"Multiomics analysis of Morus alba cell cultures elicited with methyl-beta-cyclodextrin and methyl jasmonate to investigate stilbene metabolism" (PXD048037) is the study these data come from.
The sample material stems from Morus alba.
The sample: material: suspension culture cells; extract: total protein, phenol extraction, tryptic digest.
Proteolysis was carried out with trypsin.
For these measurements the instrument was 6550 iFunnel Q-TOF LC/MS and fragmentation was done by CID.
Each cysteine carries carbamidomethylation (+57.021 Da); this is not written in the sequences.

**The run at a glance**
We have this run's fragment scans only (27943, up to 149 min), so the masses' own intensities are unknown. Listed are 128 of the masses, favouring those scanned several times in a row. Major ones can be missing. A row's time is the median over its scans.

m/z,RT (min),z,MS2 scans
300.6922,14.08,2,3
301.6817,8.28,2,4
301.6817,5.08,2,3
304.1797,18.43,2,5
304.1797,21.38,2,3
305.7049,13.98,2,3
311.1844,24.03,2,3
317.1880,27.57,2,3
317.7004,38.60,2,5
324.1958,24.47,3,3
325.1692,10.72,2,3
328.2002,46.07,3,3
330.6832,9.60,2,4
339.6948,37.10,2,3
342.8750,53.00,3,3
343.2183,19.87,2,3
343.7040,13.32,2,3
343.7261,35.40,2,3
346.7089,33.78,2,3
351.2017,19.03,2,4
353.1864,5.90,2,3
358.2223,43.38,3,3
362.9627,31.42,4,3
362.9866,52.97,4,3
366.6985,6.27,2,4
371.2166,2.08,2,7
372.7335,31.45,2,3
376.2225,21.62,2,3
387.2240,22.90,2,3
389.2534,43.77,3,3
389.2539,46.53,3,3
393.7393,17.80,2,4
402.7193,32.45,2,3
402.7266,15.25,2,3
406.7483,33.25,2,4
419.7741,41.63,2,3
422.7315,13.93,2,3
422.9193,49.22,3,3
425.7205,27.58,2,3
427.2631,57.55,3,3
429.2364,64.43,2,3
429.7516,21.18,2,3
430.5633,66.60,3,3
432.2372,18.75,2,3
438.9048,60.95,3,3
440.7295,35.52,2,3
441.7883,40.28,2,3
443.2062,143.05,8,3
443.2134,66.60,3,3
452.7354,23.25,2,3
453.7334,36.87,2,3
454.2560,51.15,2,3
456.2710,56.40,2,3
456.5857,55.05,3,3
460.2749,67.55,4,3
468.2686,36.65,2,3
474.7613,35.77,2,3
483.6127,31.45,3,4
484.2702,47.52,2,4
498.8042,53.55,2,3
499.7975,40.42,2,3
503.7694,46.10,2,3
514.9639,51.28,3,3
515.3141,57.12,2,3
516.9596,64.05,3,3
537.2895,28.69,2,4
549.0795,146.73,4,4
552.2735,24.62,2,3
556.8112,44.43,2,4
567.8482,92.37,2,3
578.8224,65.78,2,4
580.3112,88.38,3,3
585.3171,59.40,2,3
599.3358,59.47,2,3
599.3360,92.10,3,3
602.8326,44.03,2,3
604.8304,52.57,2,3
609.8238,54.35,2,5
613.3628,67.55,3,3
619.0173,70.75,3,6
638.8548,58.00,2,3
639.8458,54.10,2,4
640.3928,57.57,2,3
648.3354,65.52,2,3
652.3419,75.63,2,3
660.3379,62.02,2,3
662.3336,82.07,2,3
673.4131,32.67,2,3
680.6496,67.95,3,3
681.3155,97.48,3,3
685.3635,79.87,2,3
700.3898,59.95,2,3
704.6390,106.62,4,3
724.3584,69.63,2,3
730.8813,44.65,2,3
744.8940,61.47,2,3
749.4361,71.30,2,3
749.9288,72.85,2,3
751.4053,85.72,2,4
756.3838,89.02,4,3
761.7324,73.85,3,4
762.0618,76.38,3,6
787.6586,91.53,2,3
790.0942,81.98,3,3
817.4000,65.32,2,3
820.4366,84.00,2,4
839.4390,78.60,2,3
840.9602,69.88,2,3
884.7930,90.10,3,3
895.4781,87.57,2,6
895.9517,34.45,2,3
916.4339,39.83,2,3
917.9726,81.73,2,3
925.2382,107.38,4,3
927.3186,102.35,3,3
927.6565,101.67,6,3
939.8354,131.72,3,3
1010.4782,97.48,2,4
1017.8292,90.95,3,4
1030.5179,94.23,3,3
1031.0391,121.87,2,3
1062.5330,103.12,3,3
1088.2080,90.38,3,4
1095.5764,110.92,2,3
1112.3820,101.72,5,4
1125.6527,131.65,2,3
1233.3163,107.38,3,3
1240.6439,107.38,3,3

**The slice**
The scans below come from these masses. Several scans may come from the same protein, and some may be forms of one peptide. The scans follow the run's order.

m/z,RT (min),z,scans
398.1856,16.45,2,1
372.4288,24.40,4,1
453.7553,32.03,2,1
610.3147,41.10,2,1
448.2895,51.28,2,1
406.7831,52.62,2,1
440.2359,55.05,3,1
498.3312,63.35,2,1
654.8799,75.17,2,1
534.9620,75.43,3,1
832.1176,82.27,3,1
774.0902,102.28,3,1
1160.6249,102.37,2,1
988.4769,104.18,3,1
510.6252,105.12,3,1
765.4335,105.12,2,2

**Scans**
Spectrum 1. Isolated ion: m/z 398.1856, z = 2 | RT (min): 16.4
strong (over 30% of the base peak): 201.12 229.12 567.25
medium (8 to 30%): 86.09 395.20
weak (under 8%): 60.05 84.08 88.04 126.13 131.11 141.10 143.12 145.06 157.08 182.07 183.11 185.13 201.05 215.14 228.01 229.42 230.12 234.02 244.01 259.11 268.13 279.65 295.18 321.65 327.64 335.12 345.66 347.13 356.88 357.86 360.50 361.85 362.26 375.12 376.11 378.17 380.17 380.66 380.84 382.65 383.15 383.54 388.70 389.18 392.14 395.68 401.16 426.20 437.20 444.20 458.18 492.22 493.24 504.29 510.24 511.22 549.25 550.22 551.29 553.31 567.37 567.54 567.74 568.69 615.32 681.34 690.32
Matches:
#1 DLGDGYR: favoured
Source protein: Uncharacterized protein (L484_013688, W9R1H4, Morus notabilis), if the peptide is right
Fragment annotation:
Imm-L/I	86.09
a2	201.12
b2	229.12
b3-H2O	268.13
b4-H2O	383.15
prec-H2O^2	389.18
y3	395.20
b4	401.16
b5	458.18
y4-H2O	492.22
y4	510.24
y5-H2O	549.25
y5-NH3	550.22
y5	567.25

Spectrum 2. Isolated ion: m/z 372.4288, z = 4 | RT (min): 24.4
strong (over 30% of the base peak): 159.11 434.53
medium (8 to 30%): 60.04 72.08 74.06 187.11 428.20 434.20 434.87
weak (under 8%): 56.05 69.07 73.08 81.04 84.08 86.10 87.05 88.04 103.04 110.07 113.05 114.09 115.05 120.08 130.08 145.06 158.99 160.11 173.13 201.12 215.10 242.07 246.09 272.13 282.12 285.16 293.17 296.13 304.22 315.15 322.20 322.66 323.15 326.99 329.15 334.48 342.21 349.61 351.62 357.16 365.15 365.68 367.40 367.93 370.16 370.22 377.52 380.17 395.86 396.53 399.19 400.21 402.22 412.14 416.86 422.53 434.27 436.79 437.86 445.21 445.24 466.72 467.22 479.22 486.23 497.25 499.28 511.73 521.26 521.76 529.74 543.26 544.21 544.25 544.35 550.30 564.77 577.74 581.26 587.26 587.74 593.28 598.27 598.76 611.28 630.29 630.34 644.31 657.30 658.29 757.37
Matches:
#1 SVDGSHFLTGSHDK: secure
Source protein: Eukaryotic translation initiation factor 3 subunit I (L484_004610, W9SJS4, Morus notabilis)
Fragment annotation:
a1	60.04
Imm-V	72.08
Imm-V 13C	73.08
y1^2	74.06
Imm-L/I	86.10
Imm-H	110.07
Imm-F	120.08
internal GS	145.06
a2	159.11
b2	187.11
internal VD	215.10
y5^2	272.13
y6^2	322.66
prec-H2O^4	367.93
y11^3	395.86
y3	399.19
y12^3	434.20
y4	486.23
y9^2	521.26
y9^2 13C	521.76
y5	543.26
y10^2	564.77
y11^2	593.28
y6	644.31
y7	757.37

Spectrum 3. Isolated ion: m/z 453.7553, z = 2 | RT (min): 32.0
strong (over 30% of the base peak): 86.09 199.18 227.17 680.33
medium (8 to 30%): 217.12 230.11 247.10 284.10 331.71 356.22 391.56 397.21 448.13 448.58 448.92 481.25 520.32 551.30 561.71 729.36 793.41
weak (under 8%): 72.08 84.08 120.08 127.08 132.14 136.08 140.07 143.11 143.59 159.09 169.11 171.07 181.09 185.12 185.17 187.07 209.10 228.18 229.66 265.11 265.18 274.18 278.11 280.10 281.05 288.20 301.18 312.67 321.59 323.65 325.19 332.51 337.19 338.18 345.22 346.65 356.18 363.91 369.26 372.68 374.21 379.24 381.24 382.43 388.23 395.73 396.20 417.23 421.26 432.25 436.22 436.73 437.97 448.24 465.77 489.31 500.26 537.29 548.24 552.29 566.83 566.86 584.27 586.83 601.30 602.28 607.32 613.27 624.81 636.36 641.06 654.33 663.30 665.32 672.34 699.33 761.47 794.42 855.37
Matches:
#1 LIEYNVR: probable
Source protein: phosphoribosylamine--glycine ligase (L484_002332, W9R8C0, Morus notabilis)
Fragment annotation:
Imm-V	72.08
Imm-L/I	86.09
Imm-Y	136.08
a2	199.18
b2	227.17
y2	274.18
internal YN	278.11
b3	356.22
y3	388.23
y6^2	397.21
y4	551.30
y5-NH3	663.30
y5	680.33
y6	793.41

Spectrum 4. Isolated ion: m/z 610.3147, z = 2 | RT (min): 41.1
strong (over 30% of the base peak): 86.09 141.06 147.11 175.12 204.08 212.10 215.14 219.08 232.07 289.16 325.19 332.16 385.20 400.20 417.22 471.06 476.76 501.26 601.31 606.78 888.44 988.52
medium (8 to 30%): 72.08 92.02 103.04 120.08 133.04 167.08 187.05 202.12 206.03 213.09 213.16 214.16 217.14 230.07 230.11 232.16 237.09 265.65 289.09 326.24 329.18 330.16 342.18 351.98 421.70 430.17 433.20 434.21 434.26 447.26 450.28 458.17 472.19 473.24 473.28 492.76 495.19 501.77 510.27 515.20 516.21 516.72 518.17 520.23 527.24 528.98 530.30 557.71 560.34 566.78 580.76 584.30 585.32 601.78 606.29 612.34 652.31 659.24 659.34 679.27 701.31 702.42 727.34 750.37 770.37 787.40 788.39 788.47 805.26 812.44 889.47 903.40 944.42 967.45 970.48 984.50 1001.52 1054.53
Matches: unknown

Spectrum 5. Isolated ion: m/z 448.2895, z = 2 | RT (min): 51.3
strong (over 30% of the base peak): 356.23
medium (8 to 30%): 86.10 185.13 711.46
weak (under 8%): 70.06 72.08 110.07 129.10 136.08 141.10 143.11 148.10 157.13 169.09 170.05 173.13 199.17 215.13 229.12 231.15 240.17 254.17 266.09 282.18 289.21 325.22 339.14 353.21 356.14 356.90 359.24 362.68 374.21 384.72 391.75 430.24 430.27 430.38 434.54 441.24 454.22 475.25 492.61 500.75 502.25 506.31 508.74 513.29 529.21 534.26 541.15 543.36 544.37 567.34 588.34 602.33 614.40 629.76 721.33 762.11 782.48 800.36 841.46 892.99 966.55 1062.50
Matches:
#1 LAPALAALR: secure
Source protein: BSD domain-containing protein (L484_013005, W9S629, Morus notabilis)
Fragment annotation:
Imm-P	70.06
Imm-L/I	86.10
internal AP-CO	141.10
a2	157.13
internal AP	169.09
b2	185.13
b3	282.18
y7^2	356.23
y3	359.24
y8^2	391.75
y4	430.27
y5	543.36
y6	614.40
y7	711.46
y8	782.48

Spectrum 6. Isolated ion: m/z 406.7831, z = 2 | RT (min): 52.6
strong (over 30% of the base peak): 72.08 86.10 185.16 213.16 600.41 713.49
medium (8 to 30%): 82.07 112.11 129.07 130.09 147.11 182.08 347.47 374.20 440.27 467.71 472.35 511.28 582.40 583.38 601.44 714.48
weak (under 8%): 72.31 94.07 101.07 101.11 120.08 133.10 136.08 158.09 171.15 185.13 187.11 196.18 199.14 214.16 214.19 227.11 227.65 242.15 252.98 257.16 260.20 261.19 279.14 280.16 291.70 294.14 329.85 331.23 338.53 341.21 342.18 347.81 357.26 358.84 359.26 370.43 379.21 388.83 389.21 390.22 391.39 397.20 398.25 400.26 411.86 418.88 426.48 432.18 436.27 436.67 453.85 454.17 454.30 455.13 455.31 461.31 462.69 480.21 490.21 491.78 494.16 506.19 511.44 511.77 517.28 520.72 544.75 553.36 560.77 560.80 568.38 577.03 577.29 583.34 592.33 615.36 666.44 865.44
Matches:
#1 VLQIVLK: secure
Source protein: phosphoribosylformylglycinamidine cyclo-ligase (L484_004901, W9R3S0, Morus notabilis)
Fragment annotation:
Imm-V	72.08
Imm-L/I	86.10
y1-NH3	130.09
a2	185.16
b2	213.16
internal LQ	242.15
y2	260.20
b3	341.21
y6^2	357.26
y3	359.26
b4	454.30
y4	472.35
b5	553.36
y5-NH3	583.38
y5	600.41
b6	666.44
y6	713.49

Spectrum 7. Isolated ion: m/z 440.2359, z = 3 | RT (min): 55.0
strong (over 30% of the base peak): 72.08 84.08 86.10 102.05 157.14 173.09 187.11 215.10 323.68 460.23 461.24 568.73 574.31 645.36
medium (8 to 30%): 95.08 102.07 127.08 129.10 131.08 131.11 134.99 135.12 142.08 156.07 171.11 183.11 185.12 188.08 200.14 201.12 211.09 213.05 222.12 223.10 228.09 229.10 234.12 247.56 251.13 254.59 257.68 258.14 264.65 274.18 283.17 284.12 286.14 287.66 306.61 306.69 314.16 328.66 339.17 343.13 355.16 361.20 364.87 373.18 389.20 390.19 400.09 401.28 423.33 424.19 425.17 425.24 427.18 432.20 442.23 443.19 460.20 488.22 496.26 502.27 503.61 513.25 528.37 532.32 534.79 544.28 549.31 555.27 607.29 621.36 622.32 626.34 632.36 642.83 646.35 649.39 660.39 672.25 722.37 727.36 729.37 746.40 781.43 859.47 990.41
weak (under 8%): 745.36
Matches:
#1 DVASSITAIANEK: secure
Source protein: Eukaryotic translation initiation factor 3 subunit J (L484_007913, W9R339, Morus notabilis)
Fragment annotation:
Imm-V	72.08
Imm-K-NH3	84.08
Imm-L/I	86.10
Imm-E	102.05
a2	187.11
b2	215.10
y4-H2O^2	222.12
a3	258.14
b3	286.14
b4-H2O	355.16
b4	373.18
internal SSIT	389.20
b5	460.20
y4	461.24
y11-NH3^2	544.28
b6-H2O	555.27
y6	645.36
b8-H2O	727.36
y7-NH3	729.37
y7	746.40
y8	859.47

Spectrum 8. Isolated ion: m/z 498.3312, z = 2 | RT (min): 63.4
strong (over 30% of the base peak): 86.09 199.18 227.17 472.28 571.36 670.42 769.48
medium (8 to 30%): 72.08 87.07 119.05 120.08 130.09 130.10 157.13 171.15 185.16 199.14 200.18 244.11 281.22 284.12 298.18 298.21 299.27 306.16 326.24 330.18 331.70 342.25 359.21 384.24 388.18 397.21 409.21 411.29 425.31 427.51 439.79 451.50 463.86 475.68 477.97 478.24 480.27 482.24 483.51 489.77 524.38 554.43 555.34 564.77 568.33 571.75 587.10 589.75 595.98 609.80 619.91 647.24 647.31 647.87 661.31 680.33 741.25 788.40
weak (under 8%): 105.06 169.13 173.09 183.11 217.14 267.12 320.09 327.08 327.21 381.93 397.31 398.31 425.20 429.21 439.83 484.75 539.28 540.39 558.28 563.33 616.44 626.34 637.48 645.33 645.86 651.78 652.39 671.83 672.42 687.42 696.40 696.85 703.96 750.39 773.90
Matches:
#1 LIVVVLSPR: probable
Source protein: Early nodulin-like protein 1 (L484_013200, W9REK8, Morus notabilis)
Fragment annotation:
Imm-V	72.08
Imm-L/I	86.09
a2	199.18
b2	227.17
internal LSP	298.18
internal VVV	298.21
b3	326.24
y3	359.21
internal IVVV	411.29
b4	425.31
y4	472.28
b5	524.38
y5	571.36
b6	637.48
y6	670.42
y7	769.48

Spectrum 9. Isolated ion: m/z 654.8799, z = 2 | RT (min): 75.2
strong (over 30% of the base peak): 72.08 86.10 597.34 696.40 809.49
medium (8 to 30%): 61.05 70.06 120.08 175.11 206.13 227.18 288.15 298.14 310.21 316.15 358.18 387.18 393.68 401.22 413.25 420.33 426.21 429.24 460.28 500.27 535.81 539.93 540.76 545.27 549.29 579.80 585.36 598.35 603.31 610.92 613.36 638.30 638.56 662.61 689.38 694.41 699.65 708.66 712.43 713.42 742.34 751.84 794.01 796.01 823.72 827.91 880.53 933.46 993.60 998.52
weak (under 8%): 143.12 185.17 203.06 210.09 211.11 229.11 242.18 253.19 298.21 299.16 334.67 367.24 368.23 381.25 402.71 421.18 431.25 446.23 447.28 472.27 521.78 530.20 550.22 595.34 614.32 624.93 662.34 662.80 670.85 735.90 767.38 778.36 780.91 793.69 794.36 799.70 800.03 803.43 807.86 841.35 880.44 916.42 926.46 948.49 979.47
Matches: unknown

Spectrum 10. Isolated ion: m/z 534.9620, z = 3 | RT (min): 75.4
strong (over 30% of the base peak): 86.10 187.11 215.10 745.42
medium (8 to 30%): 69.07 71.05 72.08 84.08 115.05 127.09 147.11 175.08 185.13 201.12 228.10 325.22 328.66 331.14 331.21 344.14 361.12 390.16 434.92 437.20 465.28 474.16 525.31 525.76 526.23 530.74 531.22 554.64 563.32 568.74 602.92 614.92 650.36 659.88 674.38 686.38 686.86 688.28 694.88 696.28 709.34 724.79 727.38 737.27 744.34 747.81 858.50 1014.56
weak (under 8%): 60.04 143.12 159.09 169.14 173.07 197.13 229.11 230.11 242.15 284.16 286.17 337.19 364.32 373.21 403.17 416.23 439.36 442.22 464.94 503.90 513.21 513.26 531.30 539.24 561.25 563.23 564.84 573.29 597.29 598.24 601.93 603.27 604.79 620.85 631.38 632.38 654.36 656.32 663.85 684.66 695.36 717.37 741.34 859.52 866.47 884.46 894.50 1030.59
Against scan 7, this peptide measures about 284.18 Da heavier. Shared peaks include that scan's b2. Moved by the same mass: that scan's y4 to 745.42 (y6 here), y7 to 1030.59 (y9 here).
Matches:
#1 DVASSITAIANEK(carb)LK: favoured
#2 DVASSITAIANEKLK(carb): outside chance
Too few site-determining ions to place the modification firmly.
Source protein: Eukaryotic translation initiation factor 3 subunit J (L484_007913, W9R339, Morus notabilis)
Fragment annotation, assuming the first:
Imm-V	72.08
Imm-K-NH3	84.08
Imm-L/I	86.10
y1	147.11
a2	187.11
b2	215.10
internal SITA	373.21
y8^2	465.28
b6	573.29
y12-H2O^2	650.36
b7-H2O	656.32
y5	674.38
y13-NH3^2	686.38
y13^2	694.88
b8-H2O	727.38
y6	745.42
y7	858.50
y9	1030.59

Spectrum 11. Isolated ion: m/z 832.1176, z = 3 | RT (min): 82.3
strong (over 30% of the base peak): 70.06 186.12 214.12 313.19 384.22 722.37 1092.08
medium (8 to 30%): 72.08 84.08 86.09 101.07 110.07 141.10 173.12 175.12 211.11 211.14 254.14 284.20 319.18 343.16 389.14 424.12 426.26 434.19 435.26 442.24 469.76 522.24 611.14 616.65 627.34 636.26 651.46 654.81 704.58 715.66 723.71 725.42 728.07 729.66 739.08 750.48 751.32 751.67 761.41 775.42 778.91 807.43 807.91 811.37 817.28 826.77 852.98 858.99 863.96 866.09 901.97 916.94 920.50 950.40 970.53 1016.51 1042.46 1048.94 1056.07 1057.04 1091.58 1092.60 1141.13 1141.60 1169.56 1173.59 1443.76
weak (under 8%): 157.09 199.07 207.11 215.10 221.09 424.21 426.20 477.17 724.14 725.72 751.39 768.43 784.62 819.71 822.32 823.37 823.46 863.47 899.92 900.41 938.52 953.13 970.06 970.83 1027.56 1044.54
Matches:
#1 NVVAGDVLIGLPSSGVHSNGFSLVR: secure
Source protein: phosphoribosylformylglycinamidine cyclo-ligase (L484_004901, W9R3S0, Morus notabilis)
Fragment annotation:
Imm-P	70.06
Imm-V	72.08
Imm-L/I	86.09
Imm-H	110.07
y1	175.12
a2	186.12
b2	214.12
internal LIG	284.20
b3	313.19
b4	384.22
b5-NH3	424.21
y14^2	722.37
b8-NH3	751.39
b8	768.43
y7-NH3	775.42
y15^2	778.91
y16^2	807.43
y17^2	863.96
y18^2	920.50
b10	938.52
y19^2	970.06
y9	1016.51
y20^2	1027.56
y21^2	1056.07
y22^2	1091.58
y22^2 13C	1092.08
y23^2	1141.13
y14	1443.76

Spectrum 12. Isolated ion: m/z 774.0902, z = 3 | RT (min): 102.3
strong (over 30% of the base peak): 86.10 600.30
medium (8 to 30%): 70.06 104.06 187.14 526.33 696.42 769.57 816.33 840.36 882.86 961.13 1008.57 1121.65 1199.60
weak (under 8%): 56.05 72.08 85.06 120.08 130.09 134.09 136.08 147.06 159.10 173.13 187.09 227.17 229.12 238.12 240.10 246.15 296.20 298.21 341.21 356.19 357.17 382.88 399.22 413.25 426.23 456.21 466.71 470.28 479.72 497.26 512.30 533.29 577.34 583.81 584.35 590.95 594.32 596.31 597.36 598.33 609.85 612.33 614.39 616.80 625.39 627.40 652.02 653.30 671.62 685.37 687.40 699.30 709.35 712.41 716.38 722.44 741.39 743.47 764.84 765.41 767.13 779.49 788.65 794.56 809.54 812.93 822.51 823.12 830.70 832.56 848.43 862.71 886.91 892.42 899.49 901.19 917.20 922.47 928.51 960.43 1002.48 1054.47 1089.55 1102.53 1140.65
Matches:
#1 VALDLLAPSAGLPPIGAIEEMDK: probable
Source protein: EF-hand domain-containing protein (L484_003233, W9QG68, Morus notabilis)
Fragment annotation:
Imm-P	70.06
Imm-V	72.08
Imm-L/I	86.10
Imm-M	104.06
y1-NH3	130.09
internal LD	229.12
b4	399.22
b5	512.30
y11^2	600.30
b6	625.39
b7	696.42
y16^2	812.93
y17^2	848.43
y8	892.42
b11	1008.57
y10	1102.53
b12	1121.65
y11	1199.60

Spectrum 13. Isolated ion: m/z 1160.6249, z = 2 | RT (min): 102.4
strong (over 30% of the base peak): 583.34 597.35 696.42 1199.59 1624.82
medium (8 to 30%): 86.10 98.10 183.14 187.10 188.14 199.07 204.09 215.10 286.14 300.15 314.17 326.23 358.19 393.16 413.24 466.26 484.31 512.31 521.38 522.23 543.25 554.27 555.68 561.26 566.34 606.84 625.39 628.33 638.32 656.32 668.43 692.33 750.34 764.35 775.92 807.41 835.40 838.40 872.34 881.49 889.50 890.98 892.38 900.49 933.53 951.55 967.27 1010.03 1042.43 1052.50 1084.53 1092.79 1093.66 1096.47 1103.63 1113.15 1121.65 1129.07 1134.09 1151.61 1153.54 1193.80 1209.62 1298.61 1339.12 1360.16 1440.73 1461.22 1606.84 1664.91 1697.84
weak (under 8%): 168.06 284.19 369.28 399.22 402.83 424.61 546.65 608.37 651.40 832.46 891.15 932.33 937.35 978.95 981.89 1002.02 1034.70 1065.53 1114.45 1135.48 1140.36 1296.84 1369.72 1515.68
The same neutral mass as scan 12, in a different charge state and at about the same time. The peaks in common include that scan's b4, b5, b6, b7, b12 and y11.
Matches:
#1 VALDLLAPSAGLPPIGAIEEMDK: secure
Source protein: EF-hand domain-containing protein (L484_003233, W9QG68, Morus notabilis)
Fragment annotation:
Imm-L/I	86.10
b3	284.19
internal ALD	300.15
internal AIE	314.17
b4	399.22
a5	484.31
b5	512.31
y4	522.23
b6	625.39
a7	668.43
b7	696.42
y6	764.35
y7	835.40
b10-H2O	933.53
b10	951.55
y20-H2O^2	1010.03
y10-H2O	1084.53
a12	1093.66
b12-H2O	1103.63
b12	1121.65
prec-H2O^2	1151.61
y11	1199.59
y13	1369.72
y14	1440.73
y16-H2O	1606.84
y16	1624.82

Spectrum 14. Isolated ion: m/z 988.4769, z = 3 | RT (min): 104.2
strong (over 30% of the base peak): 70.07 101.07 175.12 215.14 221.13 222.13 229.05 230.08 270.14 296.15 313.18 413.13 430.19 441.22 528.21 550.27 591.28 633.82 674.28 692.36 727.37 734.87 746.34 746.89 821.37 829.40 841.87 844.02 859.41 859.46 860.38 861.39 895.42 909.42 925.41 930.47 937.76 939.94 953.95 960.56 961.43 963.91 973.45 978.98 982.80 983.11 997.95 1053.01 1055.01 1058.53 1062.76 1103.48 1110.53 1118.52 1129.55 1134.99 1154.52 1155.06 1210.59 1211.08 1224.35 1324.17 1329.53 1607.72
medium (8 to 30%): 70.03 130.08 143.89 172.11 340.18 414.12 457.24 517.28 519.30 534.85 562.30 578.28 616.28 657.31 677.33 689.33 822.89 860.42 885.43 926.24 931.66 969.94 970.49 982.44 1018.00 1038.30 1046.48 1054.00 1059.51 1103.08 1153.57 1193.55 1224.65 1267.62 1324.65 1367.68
Matches: no reliable match

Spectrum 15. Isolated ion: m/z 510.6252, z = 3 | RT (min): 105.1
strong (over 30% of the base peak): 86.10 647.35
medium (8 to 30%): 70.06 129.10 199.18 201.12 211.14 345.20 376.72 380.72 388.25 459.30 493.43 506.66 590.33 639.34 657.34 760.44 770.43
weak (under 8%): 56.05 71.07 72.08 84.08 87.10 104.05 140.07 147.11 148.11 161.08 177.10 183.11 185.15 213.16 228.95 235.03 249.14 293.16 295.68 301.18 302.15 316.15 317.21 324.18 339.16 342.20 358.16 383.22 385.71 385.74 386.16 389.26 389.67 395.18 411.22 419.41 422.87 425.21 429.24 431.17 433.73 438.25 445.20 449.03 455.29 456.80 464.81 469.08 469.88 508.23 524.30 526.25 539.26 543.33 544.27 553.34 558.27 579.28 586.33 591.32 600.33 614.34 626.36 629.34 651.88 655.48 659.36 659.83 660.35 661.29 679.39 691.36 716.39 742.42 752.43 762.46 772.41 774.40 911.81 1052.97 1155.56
Matches:
#1 EVLSDILLGMAAGLK: secure
Source protein: EF-hand domain-containing protein (L484_003233, W9QG68, Morus notabilis)
Fragment annotation:
Imm-V	72.08
Imm-K-NH3	84.08
Imm-L/I	86.10
Imm-L/I 13C	87.10
y1	147.11
internal VL	213.16
y6^2	295.68
internal LGM	302.15
internal LSD	316.15
y3	317.21
y7^2	324.18
b3	342.20
y8^2	380.72
b4-H2O	411.22
b4	429.24
internal DILL	455.29
b5-H2O	526.25
b5	544.27
y12-NH3^2	586.33
y6	590.33
b6-H2O	639.34
y7	647.35
b6	657.34
b7-H2O	752.43
y8	760.44
b7	770.43

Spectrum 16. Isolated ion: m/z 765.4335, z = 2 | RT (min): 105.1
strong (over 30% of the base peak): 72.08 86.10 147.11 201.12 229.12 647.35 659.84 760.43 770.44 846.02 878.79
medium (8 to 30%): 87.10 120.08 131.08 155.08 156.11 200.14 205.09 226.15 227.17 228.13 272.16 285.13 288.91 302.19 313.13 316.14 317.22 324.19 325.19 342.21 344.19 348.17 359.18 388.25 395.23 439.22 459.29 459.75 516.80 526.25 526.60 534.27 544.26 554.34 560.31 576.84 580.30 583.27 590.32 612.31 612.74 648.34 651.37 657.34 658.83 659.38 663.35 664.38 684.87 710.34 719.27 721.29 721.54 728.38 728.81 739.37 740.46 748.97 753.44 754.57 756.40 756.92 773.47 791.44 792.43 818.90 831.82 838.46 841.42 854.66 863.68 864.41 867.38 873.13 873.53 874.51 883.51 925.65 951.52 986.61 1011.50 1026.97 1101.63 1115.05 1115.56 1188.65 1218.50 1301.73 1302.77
The same neutral mass as scan 15, at another charge and at about the same time. Recurring here: that scan's b5, b6, b7, y1, y3, y6, y7 and y8.
Matches:
#1 EVLSDILLGMAAGLK: secure
Source protein: EF-hand domain-containing protein (L484_003233, W9QG68, Morus notabilis)
Fragment annotation:
Imm-V	72.08
Imm-L/I	86.10
y1	147.11
a2	201.12
b2	229.12
y3	317.22
b3-H2O	324.19
b3	342.21
y4	388.25
y5	459.29
b5-H2O	526.25
b5	544.26
y6	590.32
y7	647.35
y13^2	651.37
b6	657.34
prec-NH3^2	756.92
y8	760.43
b7	770.44
y9	873.53
b8	883.51
y10	986.61
y11	1101.63
y12	1188.65
y13	1301.73

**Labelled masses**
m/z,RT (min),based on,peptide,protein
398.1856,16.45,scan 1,DLGDGYR (uncertain),"Uncharacterized protein (W9R1H4), if the peptide is right"
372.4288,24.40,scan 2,SVDGSHFLTGSHDK,Eukaryotic translation initiation factor 3 subunit I (W9SJS4)
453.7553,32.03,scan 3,LIEYNVR,phosphoribosylamine--glycine ligase (W9R8C0)
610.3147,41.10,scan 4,no label,-
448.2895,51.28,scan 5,LAPALAALR,BSD domain-containing protein (W9S629)
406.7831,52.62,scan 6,VLQIVLK,phosphoribosylformylglycinamidine cyclo-ligase (W9R3S0)
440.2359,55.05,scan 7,DVASSITAIANEK,Eukaryotic translation initiation factor 3 subunit J (W9R339)
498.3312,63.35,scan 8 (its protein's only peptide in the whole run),LIVVVLSPR,Early nodulin-like protein 1 (W9REK8) (rests on one peptide)
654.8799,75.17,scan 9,no label,-
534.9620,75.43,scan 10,DVASSITAIANEK(carb)LK (site uncertain),Eukaryotic translation initiation factor 3 subunit J (W9R339)
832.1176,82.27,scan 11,NVVAGDVLIGLPSSGVHSNGFSLVR,phosphoribosylformylglycinamidine cyclo-ligase (W9R3S0)
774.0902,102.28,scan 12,VALDLLAPSAGLPPIGAIEEMDK,EF-hand domain-containing protein (W9QG68)
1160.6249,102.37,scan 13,VALDLLAPSAGLPPIGAIEEMDK,EF-hand domain-containing protein (W9QG68)
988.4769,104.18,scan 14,no label,-
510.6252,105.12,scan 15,EVLSDILLGMAAGLK,EF-hand domain-containing protein (W9QG68)
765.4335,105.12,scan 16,EVLSDILLGMAAGLK,EF-hand domain-containing protein (W9QG68)

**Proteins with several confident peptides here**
- Scans 6 and 11: 2 peptides of phosphoribosylformylglycinamidine cyclo-ligase (L484_004901, W9R3S0, Morus notabilis). These scans cover residues 211-235 and 398-404 of its 426 residues.
- Scans 7 and 10: 2 peptides of Eukaryotic translation initiation factor 3 subunit J (L484_007913, W9R339, Morus notabilis). These scans cover residues 164-178 of its 219 residues.
- Scans 12, 13, 15 and 16: 2 peptides of EF-hand domain-containing protein (L484_003233, W9QG68, Morus notabilis). These scans cover residues 114-128 and 293-315 of its 380 residues.